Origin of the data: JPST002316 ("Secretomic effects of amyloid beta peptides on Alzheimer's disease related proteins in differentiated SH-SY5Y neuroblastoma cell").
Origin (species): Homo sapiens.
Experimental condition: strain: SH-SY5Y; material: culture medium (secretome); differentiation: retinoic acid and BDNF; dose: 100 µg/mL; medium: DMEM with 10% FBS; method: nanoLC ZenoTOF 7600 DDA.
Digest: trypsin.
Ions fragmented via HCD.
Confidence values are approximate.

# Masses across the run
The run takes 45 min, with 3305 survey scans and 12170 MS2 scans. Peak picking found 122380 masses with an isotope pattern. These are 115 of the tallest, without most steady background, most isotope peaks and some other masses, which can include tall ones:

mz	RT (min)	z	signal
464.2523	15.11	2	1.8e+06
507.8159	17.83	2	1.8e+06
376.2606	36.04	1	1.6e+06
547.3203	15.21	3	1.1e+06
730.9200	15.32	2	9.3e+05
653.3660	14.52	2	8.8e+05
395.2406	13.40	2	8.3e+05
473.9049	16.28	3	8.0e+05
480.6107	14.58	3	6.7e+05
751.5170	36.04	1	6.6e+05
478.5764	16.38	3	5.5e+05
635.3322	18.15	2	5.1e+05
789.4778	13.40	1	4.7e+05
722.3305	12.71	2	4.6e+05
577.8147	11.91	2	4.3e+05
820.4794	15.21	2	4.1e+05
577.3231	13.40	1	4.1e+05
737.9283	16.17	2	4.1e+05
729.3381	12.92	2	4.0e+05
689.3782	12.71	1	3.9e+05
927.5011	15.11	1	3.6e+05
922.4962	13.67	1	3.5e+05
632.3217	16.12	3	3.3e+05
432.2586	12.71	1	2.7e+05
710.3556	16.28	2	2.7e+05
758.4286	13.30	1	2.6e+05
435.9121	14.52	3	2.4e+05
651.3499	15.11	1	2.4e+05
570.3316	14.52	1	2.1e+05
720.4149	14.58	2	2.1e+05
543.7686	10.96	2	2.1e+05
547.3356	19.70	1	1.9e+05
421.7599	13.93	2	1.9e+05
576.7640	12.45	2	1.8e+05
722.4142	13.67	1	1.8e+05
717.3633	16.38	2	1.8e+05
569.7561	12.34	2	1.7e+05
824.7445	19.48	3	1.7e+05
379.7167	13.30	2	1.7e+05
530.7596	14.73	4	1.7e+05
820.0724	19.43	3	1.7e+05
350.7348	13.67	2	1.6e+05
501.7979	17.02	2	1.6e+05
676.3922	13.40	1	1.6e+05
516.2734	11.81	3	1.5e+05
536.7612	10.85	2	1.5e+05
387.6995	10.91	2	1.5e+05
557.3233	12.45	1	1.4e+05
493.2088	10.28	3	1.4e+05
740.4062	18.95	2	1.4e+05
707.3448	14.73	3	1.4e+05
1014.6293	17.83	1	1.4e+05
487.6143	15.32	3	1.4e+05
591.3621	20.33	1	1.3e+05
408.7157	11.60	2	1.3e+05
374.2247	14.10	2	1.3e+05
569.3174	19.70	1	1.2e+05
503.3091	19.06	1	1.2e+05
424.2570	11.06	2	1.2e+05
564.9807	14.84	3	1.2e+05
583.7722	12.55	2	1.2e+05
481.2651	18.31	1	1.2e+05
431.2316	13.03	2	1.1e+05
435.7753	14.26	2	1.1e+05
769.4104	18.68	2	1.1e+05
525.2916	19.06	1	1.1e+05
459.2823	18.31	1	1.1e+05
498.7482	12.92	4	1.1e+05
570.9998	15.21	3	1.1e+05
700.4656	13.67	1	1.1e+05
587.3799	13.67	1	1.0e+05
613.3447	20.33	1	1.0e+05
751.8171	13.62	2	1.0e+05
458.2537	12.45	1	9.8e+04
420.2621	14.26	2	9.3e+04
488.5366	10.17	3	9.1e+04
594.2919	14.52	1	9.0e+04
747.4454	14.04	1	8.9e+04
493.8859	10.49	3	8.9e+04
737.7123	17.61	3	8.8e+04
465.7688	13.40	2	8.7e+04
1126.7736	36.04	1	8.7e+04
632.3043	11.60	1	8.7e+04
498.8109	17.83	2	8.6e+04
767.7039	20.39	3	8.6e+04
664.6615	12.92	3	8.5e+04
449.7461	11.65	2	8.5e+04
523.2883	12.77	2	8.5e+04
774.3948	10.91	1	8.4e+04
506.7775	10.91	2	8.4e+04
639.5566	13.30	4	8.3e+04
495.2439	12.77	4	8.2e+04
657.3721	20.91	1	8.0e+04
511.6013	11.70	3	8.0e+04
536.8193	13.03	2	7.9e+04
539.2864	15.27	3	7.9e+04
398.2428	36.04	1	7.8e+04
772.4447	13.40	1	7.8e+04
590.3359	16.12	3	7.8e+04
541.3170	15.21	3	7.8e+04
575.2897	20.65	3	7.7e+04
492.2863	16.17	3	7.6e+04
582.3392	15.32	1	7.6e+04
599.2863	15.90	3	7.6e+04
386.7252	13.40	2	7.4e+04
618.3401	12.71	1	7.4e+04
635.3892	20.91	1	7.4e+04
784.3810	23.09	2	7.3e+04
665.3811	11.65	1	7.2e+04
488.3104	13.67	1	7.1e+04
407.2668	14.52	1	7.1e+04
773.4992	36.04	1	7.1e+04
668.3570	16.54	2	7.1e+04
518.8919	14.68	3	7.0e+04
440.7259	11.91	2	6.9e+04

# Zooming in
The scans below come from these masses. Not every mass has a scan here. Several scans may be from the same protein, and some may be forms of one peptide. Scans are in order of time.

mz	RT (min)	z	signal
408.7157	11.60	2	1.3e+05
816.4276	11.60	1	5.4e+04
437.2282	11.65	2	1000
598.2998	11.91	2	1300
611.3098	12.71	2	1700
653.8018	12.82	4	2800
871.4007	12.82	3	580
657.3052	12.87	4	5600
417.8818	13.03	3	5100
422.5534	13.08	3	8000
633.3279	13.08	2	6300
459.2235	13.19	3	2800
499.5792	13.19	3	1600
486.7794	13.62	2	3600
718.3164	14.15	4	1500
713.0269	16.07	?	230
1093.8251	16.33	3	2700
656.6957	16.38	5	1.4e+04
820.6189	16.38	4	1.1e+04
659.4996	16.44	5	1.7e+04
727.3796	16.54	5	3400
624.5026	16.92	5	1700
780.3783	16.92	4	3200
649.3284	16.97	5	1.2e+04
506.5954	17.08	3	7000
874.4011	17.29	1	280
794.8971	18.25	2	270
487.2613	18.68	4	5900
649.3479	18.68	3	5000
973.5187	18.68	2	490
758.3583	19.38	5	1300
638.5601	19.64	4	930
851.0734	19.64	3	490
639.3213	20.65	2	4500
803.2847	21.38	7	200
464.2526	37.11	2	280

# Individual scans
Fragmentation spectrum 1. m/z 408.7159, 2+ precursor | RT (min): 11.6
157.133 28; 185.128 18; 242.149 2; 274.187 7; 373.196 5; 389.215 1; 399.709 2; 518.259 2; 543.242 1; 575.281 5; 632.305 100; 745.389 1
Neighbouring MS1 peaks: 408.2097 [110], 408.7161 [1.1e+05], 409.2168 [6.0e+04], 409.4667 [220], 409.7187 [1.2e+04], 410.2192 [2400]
Assigned peaks: y2 at 274.187, y3 at 389.215, y4 at 518.259, y5 at 575.281, y6 at 632.305, y7 at 745.389, y7(2+) at 373.196, b2 at 185.128, b3 at 242.149, b6 at 543.242, a2 at 157.133, prec-H2O(2+) at 399.709
Likeliest peptide: ALGGEDVR 0.99

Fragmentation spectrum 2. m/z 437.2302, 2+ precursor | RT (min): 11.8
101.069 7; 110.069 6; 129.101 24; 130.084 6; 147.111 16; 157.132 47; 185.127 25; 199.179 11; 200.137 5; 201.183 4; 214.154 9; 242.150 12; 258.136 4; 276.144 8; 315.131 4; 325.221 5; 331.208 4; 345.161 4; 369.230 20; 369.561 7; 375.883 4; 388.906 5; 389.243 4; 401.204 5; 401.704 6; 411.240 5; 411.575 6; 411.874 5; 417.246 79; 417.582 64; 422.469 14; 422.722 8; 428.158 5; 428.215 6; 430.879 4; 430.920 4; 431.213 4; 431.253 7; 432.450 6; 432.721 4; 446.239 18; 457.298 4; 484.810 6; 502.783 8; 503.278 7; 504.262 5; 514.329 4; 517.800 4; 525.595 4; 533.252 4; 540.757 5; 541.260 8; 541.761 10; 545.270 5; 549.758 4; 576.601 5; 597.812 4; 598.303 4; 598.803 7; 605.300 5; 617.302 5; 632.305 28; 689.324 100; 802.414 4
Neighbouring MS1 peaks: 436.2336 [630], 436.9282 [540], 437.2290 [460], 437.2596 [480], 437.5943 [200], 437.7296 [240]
Assigned peaks: -
Likeliest peptide: no reliable match

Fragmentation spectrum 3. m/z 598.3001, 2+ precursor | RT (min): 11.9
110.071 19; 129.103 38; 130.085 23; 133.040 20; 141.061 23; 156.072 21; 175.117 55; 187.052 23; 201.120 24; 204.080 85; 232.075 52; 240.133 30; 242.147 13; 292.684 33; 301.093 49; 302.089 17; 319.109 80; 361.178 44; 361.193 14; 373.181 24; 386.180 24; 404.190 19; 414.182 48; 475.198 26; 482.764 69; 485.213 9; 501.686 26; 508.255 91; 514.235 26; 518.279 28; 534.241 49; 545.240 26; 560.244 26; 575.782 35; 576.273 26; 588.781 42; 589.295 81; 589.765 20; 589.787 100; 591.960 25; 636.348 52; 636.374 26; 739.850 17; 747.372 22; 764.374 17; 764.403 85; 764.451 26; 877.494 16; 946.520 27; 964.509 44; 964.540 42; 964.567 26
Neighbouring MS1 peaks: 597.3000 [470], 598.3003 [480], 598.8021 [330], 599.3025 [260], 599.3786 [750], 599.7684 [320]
Assigned peaks: y1 at 175.117, y3 at 361.178, y4 at 508.255, y5 at 636.348, y6 at 764.403, y7 at 877.494, y8 at 964.509, y8(2+) at 482.764, y9(2+) at 518.279, b2 at 232.075, b3 at 319.109, b5 at 560.244, y6-NH3 at 747.372, y8-H2O at 946.520, b3-H2O at 301.093, b4-H2O at 414.182, a1 at 133.040, a2 at 204.080, prec-H2O(2+) at 589.295, prec-NH3(2+) at 589.787
Likeliest peptide: C[Carbamidomethyl]ASLQKFGER 0.50; alternatively C[Carbamidomethyl]ASIQKFGER 0.50

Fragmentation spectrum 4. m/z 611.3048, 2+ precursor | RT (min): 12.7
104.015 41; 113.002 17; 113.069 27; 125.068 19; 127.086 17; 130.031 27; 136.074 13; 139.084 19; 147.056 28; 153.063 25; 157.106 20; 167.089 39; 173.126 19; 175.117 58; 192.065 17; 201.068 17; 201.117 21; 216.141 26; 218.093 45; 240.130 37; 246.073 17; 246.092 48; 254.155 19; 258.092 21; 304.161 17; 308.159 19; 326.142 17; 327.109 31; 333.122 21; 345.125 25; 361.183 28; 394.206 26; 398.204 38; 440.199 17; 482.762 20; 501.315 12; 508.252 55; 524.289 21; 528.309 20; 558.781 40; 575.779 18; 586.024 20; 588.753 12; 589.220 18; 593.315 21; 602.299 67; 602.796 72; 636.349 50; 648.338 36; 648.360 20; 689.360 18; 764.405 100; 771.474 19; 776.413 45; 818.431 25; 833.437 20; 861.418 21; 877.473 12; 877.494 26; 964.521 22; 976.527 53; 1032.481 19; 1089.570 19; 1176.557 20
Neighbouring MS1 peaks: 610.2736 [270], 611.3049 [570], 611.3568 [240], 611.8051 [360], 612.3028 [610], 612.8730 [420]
Assigned peaks: y1 at 175.117, y2 at 304.161, y3 at 361.183, y4 at 508.252, y5 at 636.349, y6 at 764.405, y7 at 877.494, y8 at 964.521, y8(2+) at 482.762, b2 at 258.092, b3 at 345.125, b7 at 861.418, b3-H2O at 327.109, b4-H2O at 440.199, a7 at 833.437, prec-H2O(2+) at 602.299, prec-NH3(2+) at 602.796
Likeliest peptide: [Delta:H(2)C(2)]-C[Carbamidomethyl]ASLQKFGER 0.40; alternatively [Delta:H(2)C(2)]-C[Carbamidomethyl]ASIQKFGER 0.40

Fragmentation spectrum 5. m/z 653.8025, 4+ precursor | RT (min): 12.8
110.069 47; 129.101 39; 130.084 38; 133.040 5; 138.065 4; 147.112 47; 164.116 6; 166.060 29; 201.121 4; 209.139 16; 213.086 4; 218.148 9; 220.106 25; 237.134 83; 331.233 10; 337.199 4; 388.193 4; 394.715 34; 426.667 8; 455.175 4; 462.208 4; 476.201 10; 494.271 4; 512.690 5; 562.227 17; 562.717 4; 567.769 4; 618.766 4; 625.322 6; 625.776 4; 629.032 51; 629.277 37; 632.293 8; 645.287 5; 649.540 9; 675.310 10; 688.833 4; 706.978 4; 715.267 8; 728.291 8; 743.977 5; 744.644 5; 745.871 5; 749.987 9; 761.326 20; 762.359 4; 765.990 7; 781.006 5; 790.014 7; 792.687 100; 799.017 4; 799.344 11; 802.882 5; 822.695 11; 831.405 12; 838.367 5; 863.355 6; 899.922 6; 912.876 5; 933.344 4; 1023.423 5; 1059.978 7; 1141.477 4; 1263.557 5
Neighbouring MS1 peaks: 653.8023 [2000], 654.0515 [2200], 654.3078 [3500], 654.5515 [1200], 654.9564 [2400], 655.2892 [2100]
Assigned peaks: y1 at 147.112, y2 at 218.148, y3 at 331.233, y6(2+) at 337.199, y7(2+) at 394.715, y10(2+) at 567.769, y11 at 1263.557, y11(2+) at 632.293, y12(2+) at 688.833, y14(2+) at 802.882, y15(2+) at 831.405, y16(2+) at 899.922, y18(3+) at 706.978, y19(3+) at 749.987, y20(3+) at 792.687, y21(3+) at 838.367, y21(4+) at 629.032, b2 at 237.134, b4 at 494.271, b7(2+) at 476.201, b9(2+) at 562.227, b10(2+) at 618.766, b11(2+) at 675.310, b15(2+) at 912.876, b19(2+) at 1141.477, b19(3+) at 761.326, b20(3+) at 799.017, b21(3+) at 822.695, y1-NH3 at 130.084, y2-NH3 at 201.121, a2 at 209.139, prec-NH3(4+) at 649.540, immonium H at 110.069, y21(4+) M+1 at 629.277, b20(3+) M+1 at 799.344
Likeliest peptide: VHKEC[Carbamidomethyl]C[Carbamidomethyl]HGDLLEC[Carbamidomethyl]ADDRADLAK 0.99

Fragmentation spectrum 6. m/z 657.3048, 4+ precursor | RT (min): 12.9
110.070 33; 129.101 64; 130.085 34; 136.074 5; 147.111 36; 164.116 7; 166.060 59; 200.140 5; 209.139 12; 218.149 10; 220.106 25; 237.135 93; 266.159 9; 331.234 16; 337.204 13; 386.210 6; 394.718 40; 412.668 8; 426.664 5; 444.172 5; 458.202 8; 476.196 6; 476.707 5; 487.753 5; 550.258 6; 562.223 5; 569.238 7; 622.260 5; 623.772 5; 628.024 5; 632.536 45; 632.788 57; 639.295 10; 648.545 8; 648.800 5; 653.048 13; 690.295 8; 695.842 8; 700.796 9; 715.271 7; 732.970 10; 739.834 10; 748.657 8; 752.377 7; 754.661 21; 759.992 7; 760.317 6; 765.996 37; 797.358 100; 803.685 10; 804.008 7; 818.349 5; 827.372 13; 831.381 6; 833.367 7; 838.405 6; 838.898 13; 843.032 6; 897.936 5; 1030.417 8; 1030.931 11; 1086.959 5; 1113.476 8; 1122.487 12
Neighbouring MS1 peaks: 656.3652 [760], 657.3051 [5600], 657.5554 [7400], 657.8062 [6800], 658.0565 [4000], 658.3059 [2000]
Compared with scan 5, the neutral mass is about 14.01 Da heavier. Recurring here: that scan's b2, b7(2+), b9(2+), y1, y2, y3, y6(2+) and y7(2+). Shifted by that mass, divided by the ion's charge: that scan's b19(3+) to 765.996, b20(3+) to 803.685, b21(3+) to 827.372, y11(2+) to 639.295, y12(2+) to 695.842.
Assigned peaks: y1 at 147.111, y2 at 218.149, y3 at 331.234, y6(2+) at 337.204, y7(2+) at 394.718, y9(2+) at 487.753, y11(2+) at 639.295, y12(2+) at 695.842, y13(2+) at 752.377, y15(2+) at 838.405, y19(3+) at 754.661, y20(3+) at 797.358, y21(3+) at 843.032, y21(4+) at 632.536, b2 at 237.135, b7(2+) at 476.196, b9(2+) at 562.223, b12(2+) at 739.834, b19(3+) at 765.996, b20(3+) at 803.685, b21(3+) at 827.372, y1-H2O at 129.101, y1-NH3 at 130.085, y2-H2O at 200.140, y7-NH3(2+) at 386.210, y16-H2O(2+) at 897.936, y19-H2O(2+) at 1122.487, b13-NH3(2+) at 818.349, a2 at 209.139, prec-NH3(4+) at 653.048, internal ADDR at 458.202, immonium H at 110.070, y21(4+) M+1 at 632.788
Likeliest peptide: VHKEC[Carbamidomethyl]C[Carbamidomethyl]HGDLLEC[Propionamide]ADDRADLAK 0.70

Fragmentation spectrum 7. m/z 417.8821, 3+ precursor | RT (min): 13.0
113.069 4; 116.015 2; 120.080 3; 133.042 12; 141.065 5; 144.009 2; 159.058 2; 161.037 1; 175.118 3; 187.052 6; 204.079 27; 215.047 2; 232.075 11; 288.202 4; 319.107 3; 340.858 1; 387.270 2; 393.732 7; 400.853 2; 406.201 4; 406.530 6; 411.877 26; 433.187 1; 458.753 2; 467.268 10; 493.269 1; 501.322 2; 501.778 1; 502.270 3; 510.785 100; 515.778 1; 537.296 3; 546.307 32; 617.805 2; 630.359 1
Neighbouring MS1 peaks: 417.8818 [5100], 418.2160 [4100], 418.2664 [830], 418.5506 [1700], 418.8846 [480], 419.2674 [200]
Assigned peaks: y1 at 175.118, y2 at 288.202, y3 at 387.270, y4 at 501.322, y5 at 630.359, y6(2+) at 393.732, y7(2+) at 467.268, y8(2+) at 510.785, y8(3+) at 340.858, y9(2+) at 546.307, b2 at 232.075, b3 at 319.107, b7(2+) at 433.187, y7-NH3(2+) at 458.753, y8-H2O(2+) at 501.778, y8-NH3(2+) at 502.270, y9-H2O(2+) at 537.296, a1 at 133.042, a2 at 204.079, prec-H2O(3+) at 411.877, immonium F at 120.080
Likeliest peptide: C[Carbamidomethyl]ASFRENVLR 0.99

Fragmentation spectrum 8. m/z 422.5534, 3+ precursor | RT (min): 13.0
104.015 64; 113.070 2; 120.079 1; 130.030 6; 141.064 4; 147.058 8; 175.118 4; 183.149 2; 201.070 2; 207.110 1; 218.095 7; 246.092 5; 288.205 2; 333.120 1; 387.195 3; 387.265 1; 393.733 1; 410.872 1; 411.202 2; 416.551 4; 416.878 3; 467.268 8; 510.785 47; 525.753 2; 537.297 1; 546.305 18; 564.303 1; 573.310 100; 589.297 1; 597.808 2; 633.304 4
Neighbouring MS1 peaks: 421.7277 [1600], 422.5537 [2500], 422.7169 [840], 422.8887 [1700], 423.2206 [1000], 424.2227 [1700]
Against scan 7, the neutral mass is about 14.01 Da heavier. Shared peaks include scan 7's y1, y2, y3, y6(2+), y7(2+), y8(2+) and y9(2+). Moved by the same mass: that scan's b2 to 246.092, b3 to 333.120.
Assigned peaks: y1 at 175.118, y2 at 288.205, y3 at 387.265, y6(2+) at 393.733, y7(2+) at 467.268, y8(2+) at 510.785, y9(2+) at 546.305, b2 at 246.092, b3 at 333.120, y9-H2O(2+) at 537.297, a1 at 147.058, a2 at 218.095, prec-H2O(3+) at 416.551, prec-NH3(3+) at 416.878, immonium F at 120.079
Likeliest peptide: C[Propionamide]ASFRENVLR 0.90

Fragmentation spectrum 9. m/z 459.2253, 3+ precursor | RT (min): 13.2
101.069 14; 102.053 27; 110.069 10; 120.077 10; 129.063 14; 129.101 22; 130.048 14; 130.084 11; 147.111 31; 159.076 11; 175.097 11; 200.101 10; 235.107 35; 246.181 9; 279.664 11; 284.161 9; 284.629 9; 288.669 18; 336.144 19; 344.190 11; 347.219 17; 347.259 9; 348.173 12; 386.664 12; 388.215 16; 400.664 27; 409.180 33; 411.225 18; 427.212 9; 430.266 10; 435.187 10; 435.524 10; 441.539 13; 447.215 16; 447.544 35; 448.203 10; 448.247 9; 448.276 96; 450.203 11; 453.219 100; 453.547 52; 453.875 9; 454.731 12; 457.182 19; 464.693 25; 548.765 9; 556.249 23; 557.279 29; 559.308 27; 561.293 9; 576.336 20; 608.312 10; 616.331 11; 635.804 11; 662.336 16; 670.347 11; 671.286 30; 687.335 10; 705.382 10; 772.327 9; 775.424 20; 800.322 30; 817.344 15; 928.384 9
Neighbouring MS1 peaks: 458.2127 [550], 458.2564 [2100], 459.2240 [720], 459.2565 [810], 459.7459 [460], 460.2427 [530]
Assigned peaks: y1 at 147.111, y2 at 246.181, y4 at 448.276, y5 at 576.336, y5(2+) at 288.669, y6 at 705.382, y9(2+) at 557.279, b3 at 457.182, b4 at 556.249, b5 at 671.286, b5(2+) at 336.144, b6 at 800.322, b6(2+) at 400.664, b7 at 928.384, b7(2+) at 464.693, y1-H2O at 129.101, y1-NH3 at 130.084, y4-H2O at 430.266, y5-NH3 at 559.308, y5-H2O(2+) at 279.664, y6-H2O(2+) at 344.190, y9-NH3(2+) at 548.765, a2 at 235.107, a6 at 772.327, prec-H2O(3+) at 453.219, prec-NH3(3+) at 453.547, internal H[Carbamidomethyl]VD at 409.180, immonium E at 102.053, immonium H at 110.069
Likeliest peptide: DFH[Carbamidomethyl]VDEQTTVK 0.65

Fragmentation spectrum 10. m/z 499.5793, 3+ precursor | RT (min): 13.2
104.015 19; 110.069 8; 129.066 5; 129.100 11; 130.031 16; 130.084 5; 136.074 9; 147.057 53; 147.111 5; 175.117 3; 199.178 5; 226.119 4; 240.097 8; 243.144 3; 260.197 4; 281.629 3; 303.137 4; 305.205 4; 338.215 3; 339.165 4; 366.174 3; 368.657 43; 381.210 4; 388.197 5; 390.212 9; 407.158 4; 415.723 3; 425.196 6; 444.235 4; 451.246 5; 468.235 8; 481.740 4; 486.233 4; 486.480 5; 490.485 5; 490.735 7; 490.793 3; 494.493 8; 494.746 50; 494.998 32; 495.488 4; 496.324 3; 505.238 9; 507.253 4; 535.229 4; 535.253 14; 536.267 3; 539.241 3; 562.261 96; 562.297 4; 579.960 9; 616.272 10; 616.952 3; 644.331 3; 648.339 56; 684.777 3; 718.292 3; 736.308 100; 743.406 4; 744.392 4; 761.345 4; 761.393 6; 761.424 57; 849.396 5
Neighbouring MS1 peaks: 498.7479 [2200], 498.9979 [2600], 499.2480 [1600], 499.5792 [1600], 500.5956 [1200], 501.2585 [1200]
Assigned peaks: y1 at 175.117, y3 at 390.212, y4 at 505.238, y5 at 562.261, y5(2+) at 281.629, y6 at 736.308, y6(2+) at 368.657, y7 at 849.396, y7(2+) at 425.196, y8(2+) at 481.740, b2 at 243.144, b4 at 535.253, b5 at 648.339, b6 at 761.424, b6(2+) at 381.210, b7(2+) at 468.235, y6-H2O at 718.292, b2-NH3 at 226.119, b3-H2O at 388.197, b6-H2O at 743.406, b6-NH3 at 744.392, internal NYE at 407.158, immonium Y at 136.074
Likeliest peptide: KNYELLC[Propionamide]GDNTR 0.90

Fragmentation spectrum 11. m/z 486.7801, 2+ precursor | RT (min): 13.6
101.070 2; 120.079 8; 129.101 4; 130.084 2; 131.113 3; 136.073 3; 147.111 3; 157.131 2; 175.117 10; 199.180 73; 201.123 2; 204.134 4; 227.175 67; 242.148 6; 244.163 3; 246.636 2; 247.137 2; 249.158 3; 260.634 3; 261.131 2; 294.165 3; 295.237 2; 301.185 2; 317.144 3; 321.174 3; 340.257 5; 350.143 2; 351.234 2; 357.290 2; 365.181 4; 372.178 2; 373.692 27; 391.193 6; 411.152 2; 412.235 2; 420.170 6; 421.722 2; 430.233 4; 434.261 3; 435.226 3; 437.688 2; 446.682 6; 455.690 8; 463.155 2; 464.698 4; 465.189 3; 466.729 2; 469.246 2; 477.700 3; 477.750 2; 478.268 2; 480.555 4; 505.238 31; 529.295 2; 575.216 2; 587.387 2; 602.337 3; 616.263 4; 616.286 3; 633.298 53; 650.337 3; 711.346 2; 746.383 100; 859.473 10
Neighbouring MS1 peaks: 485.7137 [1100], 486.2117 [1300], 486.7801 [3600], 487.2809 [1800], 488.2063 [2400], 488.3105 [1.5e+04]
Assigned peaks: y1 at 175.117, y3 at 391.193, y4 at 505.238, y5 at 633.298, y6 at 746.383, y6(2+) at 373.692, y7 at 859.473, y7(2+) at 430.233, b2 at 227.175, b3 at 340.257, y5-NH3 at 616.263, y6-NH3(2+) at 365.181, y7-NH3(2+) at 421.722, a2 at 199.180, prec-NH3(2+) at 478.268, internal LQ at 242.148, immonium Q at 101.070
Likeliest peptide: LLLQNTDR 0.99

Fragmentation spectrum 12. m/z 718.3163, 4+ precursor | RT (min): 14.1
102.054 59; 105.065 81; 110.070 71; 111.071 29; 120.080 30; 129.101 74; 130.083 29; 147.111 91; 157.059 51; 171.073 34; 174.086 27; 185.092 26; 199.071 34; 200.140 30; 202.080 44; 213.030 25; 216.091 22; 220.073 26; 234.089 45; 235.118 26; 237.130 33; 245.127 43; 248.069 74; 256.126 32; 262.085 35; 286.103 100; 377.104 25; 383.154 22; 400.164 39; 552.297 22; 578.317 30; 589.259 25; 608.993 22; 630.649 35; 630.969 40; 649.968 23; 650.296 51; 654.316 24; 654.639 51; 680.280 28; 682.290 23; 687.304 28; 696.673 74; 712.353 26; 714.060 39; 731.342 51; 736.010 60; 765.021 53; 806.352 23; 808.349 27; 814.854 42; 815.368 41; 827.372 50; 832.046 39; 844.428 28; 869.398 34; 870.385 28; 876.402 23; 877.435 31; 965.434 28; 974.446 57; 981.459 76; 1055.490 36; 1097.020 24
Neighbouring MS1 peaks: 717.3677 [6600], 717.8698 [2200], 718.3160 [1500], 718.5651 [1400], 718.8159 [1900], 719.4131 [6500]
Assigned peaks: y1 at 147.111, y6 at 712.353, y11(2+) at 687.304, y14(2+) at 814.854, y15(3+) at 589.259, y17(2+) at 981.459, y17(3+) at 654.639, y19(3+) at 736.010, y20(3+) at 765.021, y22(3+) at 832.046, b2 at 248.069, y14-NH3(2+) at 806.352, a2 at 220.073, prec-NH3(4+) at 714.060, immonium H at 110.070, immonium F at 120.080
Likeliest peptide: SC[Carbamidomethyl]ESNSPFPVHPGTPE[Methyl]C[Carbamidomethyl]C[Carbamidomethyl]THEGLEK 0.25; alternatively SC[Carbamidomethyl]ESNSPFPVHPGTPEC[Carbamidomethyl]C[Carbamidomethyl]THE[Methyl]GLEK 0.05; alternatively SC[Carbamidomethyl]ESNSPFPVHPGTPEC[Carbamidomethyl]C[Carbamidomethyl]THEGLE[Methyl]K 0.05

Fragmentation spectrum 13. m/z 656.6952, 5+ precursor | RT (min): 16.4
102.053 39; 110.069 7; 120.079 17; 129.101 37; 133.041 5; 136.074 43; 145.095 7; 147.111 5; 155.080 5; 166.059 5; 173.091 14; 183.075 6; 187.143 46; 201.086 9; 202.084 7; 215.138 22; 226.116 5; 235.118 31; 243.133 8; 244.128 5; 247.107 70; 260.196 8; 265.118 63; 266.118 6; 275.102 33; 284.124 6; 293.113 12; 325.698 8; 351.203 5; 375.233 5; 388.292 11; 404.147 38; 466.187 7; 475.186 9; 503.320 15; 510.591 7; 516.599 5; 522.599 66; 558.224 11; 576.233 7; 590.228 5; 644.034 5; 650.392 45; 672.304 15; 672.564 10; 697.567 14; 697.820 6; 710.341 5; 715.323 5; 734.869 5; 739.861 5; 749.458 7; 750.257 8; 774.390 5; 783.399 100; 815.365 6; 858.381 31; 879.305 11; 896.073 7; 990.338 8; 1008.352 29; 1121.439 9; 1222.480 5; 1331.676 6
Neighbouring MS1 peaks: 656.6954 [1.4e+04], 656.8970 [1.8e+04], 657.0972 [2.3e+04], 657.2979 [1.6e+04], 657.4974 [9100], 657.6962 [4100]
Assigned peaks: y1 at 147.111, y2 at 260.196, y3 at 388.292, y4 at 503.320, y5 at 650.392, y5(2+) at 325.698, y6 at 749.458, y6(2+) at 375.233, y11 at 1331.676, y12(2+) at 734.869, y13(2+) at 783.399, y13(3+) at 522.599, y20(3+) at 815.365, y21(3+) at 858.381, y22(3+) at 896.073, b2 at 293.113, y13-H2O(2+) at 774.390, b2-H2O at 275.102, b3-H2O at 404.147, b4-H2O at 475.186, b5-H2O at 576.233, a1 at 102.053, a2 at 265.118, internal AT at 173.091, internal EA-H2O at 183.075, internal TL-CO at 187.143, internal EA at 201.086, internal TL at 215.138, internal PH at 235.118, internal LE at 243.133, internal KD at 244.128, internal PHAC[Carbamidomethyl] at 466.187, immonium H at 110.069, immonium F at 120.079, immonium Y at 136.074
Likeliest peptide: EYEATLEEC[Carbamidomethyl]C[Carbamidomethyl]AKDDPHAC[Carbamidomethyl]YSTVFDKLK 0.99

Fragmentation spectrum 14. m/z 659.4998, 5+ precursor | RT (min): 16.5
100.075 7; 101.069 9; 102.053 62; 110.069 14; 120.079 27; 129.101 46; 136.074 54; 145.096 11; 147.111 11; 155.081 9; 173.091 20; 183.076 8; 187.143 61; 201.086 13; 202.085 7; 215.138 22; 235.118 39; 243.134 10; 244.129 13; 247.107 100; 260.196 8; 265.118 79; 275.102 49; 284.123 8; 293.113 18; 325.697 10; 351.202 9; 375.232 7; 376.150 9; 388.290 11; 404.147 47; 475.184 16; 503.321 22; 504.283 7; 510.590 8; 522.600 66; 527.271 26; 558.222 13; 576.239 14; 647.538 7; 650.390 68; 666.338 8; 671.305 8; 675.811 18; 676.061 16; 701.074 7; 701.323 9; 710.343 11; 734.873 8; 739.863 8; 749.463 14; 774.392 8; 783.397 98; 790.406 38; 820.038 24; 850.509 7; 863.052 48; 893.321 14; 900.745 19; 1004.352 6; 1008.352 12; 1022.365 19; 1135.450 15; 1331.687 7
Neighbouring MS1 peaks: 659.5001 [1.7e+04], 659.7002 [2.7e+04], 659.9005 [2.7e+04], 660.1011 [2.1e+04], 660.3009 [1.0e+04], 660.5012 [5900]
Assigned peaks: y1 at 147.111, y2 at 260.196, y3 at 388.290, y4 at 503.321, y5 at 650.390, y5(2+) at 325.697, y6 at 749.463, y6(2+) at 375.232, y7 at 850.509, y11 at 1331.687, y11(2+) at 666.338, y12(2+) at 734.873, y13(2+) at 783.397, y13(3+) at 522.600, y20(3+) at 820.038, y21(3+) at 863.052, y22(3+) at 900.745, b2 at 293.113, y13-H2O(2+) at 774.392, b2-H2O at 275.102, b3-H2O at 404.147, b4-H2O at 475.184, b5-H2O at 576.239, a1 at 102.053, a2 at 265.118, internal AT-H2O at 155.081, internal AT at 173.091, internal EA-H2O at 183.076, internal EA at 201.086, internal PH at 235.118, internal LE at 243.134, internal DK at 244.129, internal FDKL at 504.283, immonium H at 110.069, immonium F at 120.079, immonium Y at 136.074
Likeliest peptide: EYEATLEEC[Carbamidomethyl]C[Carbamidomethyl]AKD[Methyl]DPHAC[Carbamidomethyl]YSTVFDKLK 0.20; alternatively EYEATLEEC[Carbamidomethyl]C[Carbamidomethyl]AKDD[Methyl]PHAC[Carbamidomethyl]YSTVFDKLK 0.20; alternatively EYEATLE[Methyl]EC[Carbamidomethyl]C[Carbamidomethyl]AKDDPHAC[Carbamidomethyl]YSTVFDKLK 0.20; alternatively EYEATLEE[Methyl]C[Carbamidomethyl]C[Carbamidomethyl]AKDDPHAC[Carbamidomethyl]YSTVFDKLK 0.20

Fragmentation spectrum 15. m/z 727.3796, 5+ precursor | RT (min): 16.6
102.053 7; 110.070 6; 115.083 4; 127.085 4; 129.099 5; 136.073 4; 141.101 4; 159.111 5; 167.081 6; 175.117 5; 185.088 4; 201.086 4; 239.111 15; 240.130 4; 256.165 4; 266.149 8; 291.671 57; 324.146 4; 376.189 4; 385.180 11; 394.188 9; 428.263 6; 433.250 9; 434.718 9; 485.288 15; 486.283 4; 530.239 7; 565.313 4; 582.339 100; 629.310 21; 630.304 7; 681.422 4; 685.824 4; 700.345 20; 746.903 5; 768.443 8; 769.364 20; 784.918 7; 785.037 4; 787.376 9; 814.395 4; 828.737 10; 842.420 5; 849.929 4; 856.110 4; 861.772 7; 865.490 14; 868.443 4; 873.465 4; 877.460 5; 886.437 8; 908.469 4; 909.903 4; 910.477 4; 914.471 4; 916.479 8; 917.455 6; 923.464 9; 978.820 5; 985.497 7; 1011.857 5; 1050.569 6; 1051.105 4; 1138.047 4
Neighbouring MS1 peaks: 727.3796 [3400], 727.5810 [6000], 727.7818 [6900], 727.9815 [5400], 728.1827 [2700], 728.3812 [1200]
Assigned peaks: y1 at 175.117, y4 at 428.263, y5 at 485.288, y6 at 582.339, y6(2+) at 291.671, y20(2+) at 1050.569, y26(3+) at 873.465, y27(3+) at 916.479, b2 at 239.111, b5 at 530.239, b6 at 629.310, b7 at 700.345, b8 at 787.376, b8(2+) at 394.188, b9 at 886.437, y6-NH3 at 565.313, b8-H2O at 769.364, b8-H2O(2+) at 385.180, b9-H2O at 868.443, b9-H2O(2+) at 434.718, internal EA at 201.086, immonium H at 110.070
Likeliest peptide: HTFSGVASVESSSGEAFH[Carbamidomethyl]VGKTPIVGQPSIPGGPVR 0.15; alternatively HTFSGVASVESSSGEAFHVGK[Carbamidomethyl]TPIVGQPSIPGGPVR 0.10; alternatively HTFSGVASVE[Carbamidomethyl]SSSGEAFHVGKTPIVGQPSIPGGPVR 0.05; alternatively HTFSGVASVESSSGE[Carbamidomethyl]AFHVGKTPIVGQPSIPGGPVR 0.05

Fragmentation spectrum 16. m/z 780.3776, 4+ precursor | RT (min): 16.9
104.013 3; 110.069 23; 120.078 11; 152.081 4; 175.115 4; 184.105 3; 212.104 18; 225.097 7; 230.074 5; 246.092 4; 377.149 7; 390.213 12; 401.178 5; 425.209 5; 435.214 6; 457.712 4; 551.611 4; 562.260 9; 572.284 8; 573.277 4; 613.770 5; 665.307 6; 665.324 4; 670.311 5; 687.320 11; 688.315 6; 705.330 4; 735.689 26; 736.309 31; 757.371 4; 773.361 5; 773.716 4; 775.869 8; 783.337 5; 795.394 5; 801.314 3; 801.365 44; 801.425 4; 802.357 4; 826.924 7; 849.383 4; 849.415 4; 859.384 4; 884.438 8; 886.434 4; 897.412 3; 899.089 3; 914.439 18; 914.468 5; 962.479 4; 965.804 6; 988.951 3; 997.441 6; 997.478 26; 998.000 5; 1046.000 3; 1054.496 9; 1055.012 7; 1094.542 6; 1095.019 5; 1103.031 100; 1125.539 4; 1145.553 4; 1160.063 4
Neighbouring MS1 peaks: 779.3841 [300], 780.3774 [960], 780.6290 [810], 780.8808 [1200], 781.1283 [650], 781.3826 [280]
Relative to scan 10, this peptide measures about 1621.77 Da heavier. Shared peaks include that scan's y3, y5, y6 and y7.
Assigned peaks: y3 at 390.213, y5 at 562.260, y6 at 736.309, y7 at 849.383, y8 at 962.479, y13(2+) at 826.924, y13(3+) at 551.611, y14(2+) at 884.438, y16(2+) at 997.478, y16(3+) at 665.324, y17(2+) at 1054.496, y18(2+) at 1103.031, y18(3+) at 735.689, b2 at 225.097, b4 at 425.209, b5 at 572.284, b6 at 687.320, b7 at 801.365, b7(2+) at 401.178, b8 at 914.439, b10 at 1125.539, b19(3+) at 757.371, y16-NH3(2+) at 988.951, y17-NH3(2+) at 1046.000, b7-H2O at 783.337, b8-NH3 at 897.412, a7 at 773.361, prec-H2O(4+) at 775.869, internal PN at 212.104, internal FDN at 377.149, immonium H at 110.069, immonium F at 120.078
Likeliest peptide: HSTVFDNLPNPEDRKNYELLC[Propionamide]GDNTR 0.90

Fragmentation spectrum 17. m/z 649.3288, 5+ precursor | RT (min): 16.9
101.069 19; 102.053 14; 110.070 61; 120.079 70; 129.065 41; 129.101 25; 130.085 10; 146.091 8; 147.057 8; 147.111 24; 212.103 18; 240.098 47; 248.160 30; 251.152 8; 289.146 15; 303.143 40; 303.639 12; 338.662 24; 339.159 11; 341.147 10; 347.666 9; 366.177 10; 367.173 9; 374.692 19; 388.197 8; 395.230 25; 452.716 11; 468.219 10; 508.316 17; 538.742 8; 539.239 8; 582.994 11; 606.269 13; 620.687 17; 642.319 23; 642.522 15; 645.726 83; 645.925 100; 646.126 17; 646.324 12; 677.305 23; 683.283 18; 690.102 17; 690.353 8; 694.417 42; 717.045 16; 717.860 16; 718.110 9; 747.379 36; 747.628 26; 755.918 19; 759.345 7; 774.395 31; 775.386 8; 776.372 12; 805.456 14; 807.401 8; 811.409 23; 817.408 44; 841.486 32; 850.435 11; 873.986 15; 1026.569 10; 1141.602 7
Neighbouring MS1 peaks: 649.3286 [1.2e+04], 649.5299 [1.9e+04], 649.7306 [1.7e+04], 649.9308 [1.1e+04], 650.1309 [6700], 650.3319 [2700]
Assigned peaks: y1 at 147.111, y2 at 248.160, y3 at 395.230, y4 at 508.316, y6 at 694.417, y7 at 841.486, y9 at 1026.569, y10 at 1141.602, y13(2+) at 755.918, y14(2+) at 805.456, y15(2+) at 873.986, y15(3+) at 582.994, y16(3+) at 620.687, y18(3+) at 717.045, y20(3+) at 774.395, y21(3+) at 817.408, y22(3+) at 850.435, b6(2+) at 347.666, y1-H2O at 129.101, y1-NH3 at 130.085, b2-NH3 at 240.098, b3-NH3 at 341.147, b4-H2O at 468.219, b5-NH3 at 606.269, b5-H2O(2+) at 303.143, b5-NH3(2+) at 303.639, b6-NH3 at 677.305, b6-H2O(2+) at 338.662, b6-NH3(2+) at 339.159, b7-H2O at 775.386, b7-NH3 at 776.372, b7-H2O(2+) at 388.197, b8-H2O(2+) at 452.716, b10-H2O(2+) at 538.742, b10-NH3(2+) at 539.239, b12-H2O(2+) at 683.283, a1 at 101.069, prec-H2O(5+) at 645.726, prec-NH3(5+) at 645.925, prec(4+) at 811.409, internal IH at 251.152, internal DIH at 366.177, internal TQH at 367.173, immonium H at 110.070, immonium F at 120.079, prec-NH3(5+) M+1 at 646.126, prec-NH3(5+) M+2 at 646.324
Likeliest peptide: QQTQHAVEGDC[Propionamide]DIHVLKQDGQFSVLFTK 0.70

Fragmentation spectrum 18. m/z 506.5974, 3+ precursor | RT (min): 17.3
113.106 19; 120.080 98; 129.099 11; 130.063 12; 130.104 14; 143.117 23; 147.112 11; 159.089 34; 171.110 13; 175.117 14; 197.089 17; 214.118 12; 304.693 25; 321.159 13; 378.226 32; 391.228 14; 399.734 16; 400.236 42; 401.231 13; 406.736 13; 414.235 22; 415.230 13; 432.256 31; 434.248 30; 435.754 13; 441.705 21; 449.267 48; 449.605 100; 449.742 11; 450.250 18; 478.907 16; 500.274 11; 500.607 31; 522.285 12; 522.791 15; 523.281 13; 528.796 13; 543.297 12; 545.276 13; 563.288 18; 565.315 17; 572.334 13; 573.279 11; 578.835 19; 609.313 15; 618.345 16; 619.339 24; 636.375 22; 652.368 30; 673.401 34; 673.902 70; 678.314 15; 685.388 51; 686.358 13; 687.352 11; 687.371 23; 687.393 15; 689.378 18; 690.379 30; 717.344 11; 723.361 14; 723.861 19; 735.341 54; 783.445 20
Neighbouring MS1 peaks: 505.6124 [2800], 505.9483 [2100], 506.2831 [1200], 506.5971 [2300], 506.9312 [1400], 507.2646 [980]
Assigned peaks: -
Likeliest peptide: unidentified

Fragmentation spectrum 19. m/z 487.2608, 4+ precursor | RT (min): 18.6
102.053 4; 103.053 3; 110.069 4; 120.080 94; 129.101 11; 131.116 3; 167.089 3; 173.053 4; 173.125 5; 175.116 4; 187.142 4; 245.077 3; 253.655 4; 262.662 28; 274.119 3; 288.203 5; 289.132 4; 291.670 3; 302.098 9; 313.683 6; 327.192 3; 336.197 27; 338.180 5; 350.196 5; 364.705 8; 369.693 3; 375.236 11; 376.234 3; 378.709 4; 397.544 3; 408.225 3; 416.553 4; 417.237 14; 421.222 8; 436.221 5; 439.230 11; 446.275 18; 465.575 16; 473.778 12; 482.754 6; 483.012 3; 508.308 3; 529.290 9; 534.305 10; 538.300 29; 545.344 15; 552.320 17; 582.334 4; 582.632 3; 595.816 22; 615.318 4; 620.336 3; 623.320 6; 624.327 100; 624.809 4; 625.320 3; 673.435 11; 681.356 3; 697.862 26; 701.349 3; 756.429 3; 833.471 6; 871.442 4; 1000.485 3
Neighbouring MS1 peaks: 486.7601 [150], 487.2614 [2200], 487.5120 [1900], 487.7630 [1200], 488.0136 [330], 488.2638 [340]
Assigned peaks: y1 at 175.116, y2 at 288.203, y3 at 375.236, y4 at 446.275, y5 at 545.344, y6 at 673.435, y7 at 833.471, y7(2+) at 417.237, y8(2+) at 473.778, y9(2+) at 538.300, y10(2+) at 595.816, y10(3+) at 397.544, y11(2+) at 624.327, y11(3+) at 416.553, y12(2+) at 697.862, y12(3+) at 465.575, y15(3+) at 582.632, y16(3+) at 620.336, b3 at 338.180, b4 at 439.230, b5 at 552.320, b6(2+) at 350.196, b7(2+) at 378.709, b8 at 871.442, b8(2+) at 436.221, b9 at 1000.485, b12(2+) at 701.349, y9-H2O(2+) at 529.290, y11-H2O(2+) at 615.318, b4-H2O at 421.222, b5-H2O at 534.305, prec-H2O(4+) at 482.754, prec-NH3(4+) at 483.012, internal DE at 245.077, internal C[Carbamidomethyl]K at 289.132, internal GDE at 302.098, immonium H at 110.069, immonium F at 120.080
Likeliest peptide: SLHTLFGDELC[Carbamidomethyl]KVASLR 0.99

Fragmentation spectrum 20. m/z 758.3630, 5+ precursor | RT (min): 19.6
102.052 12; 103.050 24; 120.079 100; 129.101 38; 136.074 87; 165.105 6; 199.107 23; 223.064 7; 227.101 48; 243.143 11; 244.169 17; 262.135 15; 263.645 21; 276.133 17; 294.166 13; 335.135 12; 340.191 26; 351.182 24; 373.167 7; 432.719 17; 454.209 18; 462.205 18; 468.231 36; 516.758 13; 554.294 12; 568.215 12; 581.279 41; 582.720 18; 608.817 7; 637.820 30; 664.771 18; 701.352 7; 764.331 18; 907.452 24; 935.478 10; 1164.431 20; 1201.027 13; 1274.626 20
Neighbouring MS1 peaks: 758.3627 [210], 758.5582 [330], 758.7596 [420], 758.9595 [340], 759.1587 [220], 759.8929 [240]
Assigned peaks: y2 at 262.135, y6 at 764.331, y10(2+) at 664.771, y19(2+) at 1201.027, b2 at 294.166, b4 at 554.294, b5 at 701.352, b5(2+) at 351.182, b6(2+) at 432.719, b7(2+) at 468.231, b8(2+) at 516.758, b9(2+) at 581.279, b10 at 1274.626, b10(2+) at 637.820, y1-H2O at 129.101, y9-NH3 at 1164.431, y9-NH3(2+) at 582.720, internal FQ at 276.133, internal YNG at 335.135, internal PEL at 340.191, immonium F at 120.079, immonium Y at 136.074
Likeliest peptide: RHPYFYAPELLYYANKYNGVFQEC[Carbamidomethyl]C[Carbamidomethyl]QAE[Methyl]DK 0.25; alternatively RHPYFYAPELLYYANKYNGVFQEC[Carbamidomethyl]C[Carbamidomethyl]QAED[Methyl]K 0.05

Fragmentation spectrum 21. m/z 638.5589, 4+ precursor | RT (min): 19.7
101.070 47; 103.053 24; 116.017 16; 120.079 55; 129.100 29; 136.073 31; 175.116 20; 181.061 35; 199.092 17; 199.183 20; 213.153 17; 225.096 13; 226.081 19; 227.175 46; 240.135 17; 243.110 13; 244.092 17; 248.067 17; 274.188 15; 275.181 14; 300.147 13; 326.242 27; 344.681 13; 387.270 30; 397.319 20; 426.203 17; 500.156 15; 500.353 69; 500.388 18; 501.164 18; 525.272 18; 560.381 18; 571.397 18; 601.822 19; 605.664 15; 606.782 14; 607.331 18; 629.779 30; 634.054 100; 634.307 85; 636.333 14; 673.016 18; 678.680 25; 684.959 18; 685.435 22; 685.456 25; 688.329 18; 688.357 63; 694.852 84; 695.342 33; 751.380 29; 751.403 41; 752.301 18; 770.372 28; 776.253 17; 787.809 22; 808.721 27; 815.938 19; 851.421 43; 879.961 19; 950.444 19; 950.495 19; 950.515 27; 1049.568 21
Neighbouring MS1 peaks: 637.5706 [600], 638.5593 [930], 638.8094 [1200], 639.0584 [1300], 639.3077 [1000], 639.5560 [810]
Assigned peaks: y1 at 175.116, y2 at 274.188, y3 at 387.270, y4 at 500.353, y5 at 571.397, y6 at 685.435, y12(2+) at 694.852, y13(2+) at 751.403, y15(2+) at 879.961, y17(3+) at 678.680, y19(3+) at 770.372, b2 at 243.110, b2-H2O at 225.096, b2-NH3 at 226.081, b4-H2O at 500.156, b6-NH3 at 776.253, b13-NH3(2+) at 787.809, a1 at 101.070, prec-H2O(4+) at 634.054, prec-NH3(4+) at 634.307, internal LI-CO at 199.183, internal LI at 227.175, internal DQ at 244.092, internal LIV at 326.242, immonium F at 120.079, immonium Y at 136.073
Likeliest peptide: QNC[Carbamidomethyl]DQFEKLGEYGFQNALIVR, carrying a sodium ion in place of a proton (+21.982 Da) at an undetermined site 0.90

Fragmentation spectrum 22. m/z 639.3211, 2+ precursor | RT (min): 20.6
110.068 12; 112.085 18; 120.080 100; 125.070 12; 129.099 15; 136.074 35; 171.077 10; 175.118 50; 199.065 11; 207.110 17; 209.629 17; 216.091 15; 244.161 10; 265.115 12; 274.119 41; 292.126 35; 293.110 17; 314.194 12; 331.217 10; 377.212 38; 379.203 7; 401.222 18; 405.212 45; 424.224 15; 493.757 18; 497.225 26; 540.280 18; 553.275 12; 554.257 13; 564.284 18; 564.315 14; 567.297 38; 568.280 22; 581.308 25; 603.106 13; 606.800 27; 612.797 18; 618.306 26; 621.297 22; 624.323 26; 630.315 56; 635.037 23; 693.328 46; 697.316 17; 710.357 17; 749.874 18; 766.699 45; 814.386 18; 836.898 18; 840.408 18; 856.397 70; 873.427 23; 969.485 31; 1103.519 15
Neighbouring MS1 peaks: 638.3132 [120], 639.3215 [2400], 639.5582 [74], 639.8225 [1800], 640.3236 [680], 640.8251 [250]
Assigned peaks: y1 at 175.118, y2 at 331.217, y4 at 581.308, y5 at 710.357, y6 at 873.427, y7(2+) at 493.757, y8(2+) at 567.297, b3 at 292.126, b4 at 405.212, b5 at 568.280, b6 at 697.316, b9 at 1103.519, y2-NH3 at 314.194, y3-NH3 at 401.222, y4-NH3 at 564.284, y5-NH3 at 693.328, y6-NH3 at 856.397, y7-NH3 at 969.485, b3-H2O at 274.119, a5 at 540.280, prec-H2O(2+) at 630.315, internal YE-CO at 265.115, internal YE at 293.110, internal FLY at 424.224, immonium R-NH3 at 112.085, immonium F at 120.080, immonium Y at 136.074
Likeliest peptide: GSFLYEYSRR 0.99

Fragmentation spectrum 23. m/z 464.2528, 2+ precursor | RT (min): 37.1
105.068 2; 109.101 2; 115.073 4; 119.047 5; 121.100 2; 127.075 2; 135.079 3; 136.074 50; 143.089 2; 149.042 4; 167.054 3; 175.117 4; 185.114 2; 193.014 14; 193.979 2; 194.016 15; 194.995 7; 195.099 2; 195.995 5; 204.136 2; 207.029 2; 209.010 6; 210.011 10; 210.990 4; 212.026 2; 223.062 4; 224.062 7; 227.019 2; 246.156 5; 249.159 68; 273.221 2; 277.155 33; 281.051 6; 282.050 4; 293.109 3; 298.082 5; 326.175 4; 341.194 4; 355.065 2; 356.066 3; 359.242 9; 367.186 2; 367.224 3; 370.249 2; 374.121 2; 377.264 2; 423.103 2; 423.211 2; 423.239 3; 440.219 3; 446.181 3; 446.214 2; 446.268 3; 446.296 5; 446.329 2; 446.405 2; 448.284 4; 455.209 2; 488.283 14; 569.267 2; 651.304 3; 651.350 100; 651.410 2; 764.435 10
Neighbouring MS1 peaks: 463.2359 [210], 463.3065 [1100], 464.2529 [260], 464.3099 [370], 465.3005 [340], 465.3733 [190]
Assigned peaks: -
Likeliest peptide: no reliable match
Several fragments fit a peptide of similar m/z: YLYEIAR [z=2] - y1 at 175.117, y2 at 246.156, b2 at 277.155, y3 at 359.242, b3 at 440.219, y4 at 488.283, y5 at 651.350, y6 at 764.435

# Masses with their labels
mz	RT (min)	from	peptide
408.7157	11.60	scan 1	ALGGEDVR
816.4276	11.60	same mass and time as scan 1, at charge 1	ALGGEDVR
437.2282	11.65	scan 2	not assigned
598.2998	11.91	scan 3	C[Carbamidomethyl]ASLQKFGER (I or L uncertain)
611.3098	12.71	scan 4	[Delta:H(2)C(2)]-C[Carbamidomethyl]ASLQKFGER (I or L uncertain)
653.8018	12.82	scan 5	VHKEC[Carbamidomethyl]C[Carbamidomethyl]HGDLLEC[Carbamidomethyl]ADDRADLAK
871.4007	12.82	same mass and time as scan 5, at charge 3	VHKEC[Carbamidomethyl]C[Carbamidomethyl]HGDLLEC[Carbamidomethyl]ADDRADLAK
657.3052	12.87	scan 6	VHKEC[Carbamidomethyl]C[Carbamidomethyl]HGDLLEC[Propionamide]ADDRADLAK (uncertain)
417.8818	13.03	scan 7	C[Carbamidomethyl]ASFRENVLR
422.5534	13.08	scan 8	C[Propionamide]ASFRENVLR
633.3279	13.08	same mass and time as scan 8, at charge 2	C[Propionamide]ASFRENVLR
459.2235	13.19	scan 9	DFH[Carbamidomethyl]VDEQTTVK (uncertain)
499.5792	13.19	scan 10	KNYELLC[Propionamide]GDNTR
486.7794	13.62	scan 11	LLLQNTDR
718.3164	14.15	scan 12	SC[Carbamidomethyl]ESNSPFPVHPGTPE[Methyl]C[Carbamidomethyl]C[Carbamidomethyl]THEGLEK (only a guess)
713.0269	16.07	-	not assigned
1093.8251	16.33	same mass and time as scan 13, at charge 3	EYEATLEEC[Carbamidomethyl]C[Carbamidomethyl]AKDDPHAC[Carbamidomethyl]YSTVFDKLK
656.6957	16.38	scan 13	EYEATLEEC[Carbamidomethyl]C[Carbamidomethyl]AKDDPHAC[Carbamidomethyl]YSTVFDKLK
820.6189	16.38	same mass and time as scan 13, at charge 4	EYEATLEEC[Carbamidomethyl]C[Carbamidomethyl]AKDDPHAC[Carbamidomethyl]YSTVFDKLK
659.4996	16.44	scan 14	EYEATLEEC[Carbamidomethyl]C[Carbamidomethyl]AKD[Methyl]DPHAC[Carbamidomethyl]YSTVFDKLK (only a guess)
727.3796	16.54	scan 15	HTFSGVASVESSSGEAFH[Carbamidomethyl]VGKTPIVGQPSIPGGPVR (only a guess)
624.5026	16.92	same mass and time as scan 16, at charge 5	HSTVFDNLPNPEDRKNYELLC[Propionamide]GDNTR
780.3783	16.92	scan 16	HSTVFDNLPNPEDRKNYELLC[Propionamide]GDNTR
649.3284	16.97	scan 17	QQTQHAVEGDC[Propionamide]DIHVLKQDGQFSVLFTK (uncertain)
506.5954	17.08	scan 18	not assigned
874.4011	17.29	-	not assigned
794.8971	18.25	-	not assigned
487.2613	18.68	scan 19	SLHTLFGDELC[Carbamidomethyl]KVASLR
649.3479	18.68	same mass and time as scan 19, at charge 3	SLHTLFGDELC[Carbamidomethyl]KVASLR
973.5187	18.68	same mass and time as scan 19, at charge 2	SLHTLFGDELC[Carbamidomethyl]KVASLR
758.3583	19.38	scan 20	RHPYFYAPELLYYANKYNGVFQEC[Carbamidomethyl]C[Carbamidomethyl]QAE[Methyl]DK (only a guess)
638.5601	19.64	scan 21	QNC[Carbamidomethyl]DQFEKLGEYGFQNALIVR with a sodium ion in place of a proton (+21.982 Da); the site is not settled
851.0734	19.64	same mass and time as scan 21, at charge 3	QNC[Carbamidomethyl]DQFEKLGEYGFQNALIVR with a sodium ion in place of a proton (+21.982 Da) (unlocalised)
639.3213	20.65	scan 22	GSFLYEYSRR
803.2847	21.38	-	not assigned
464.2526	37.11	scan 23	not assigned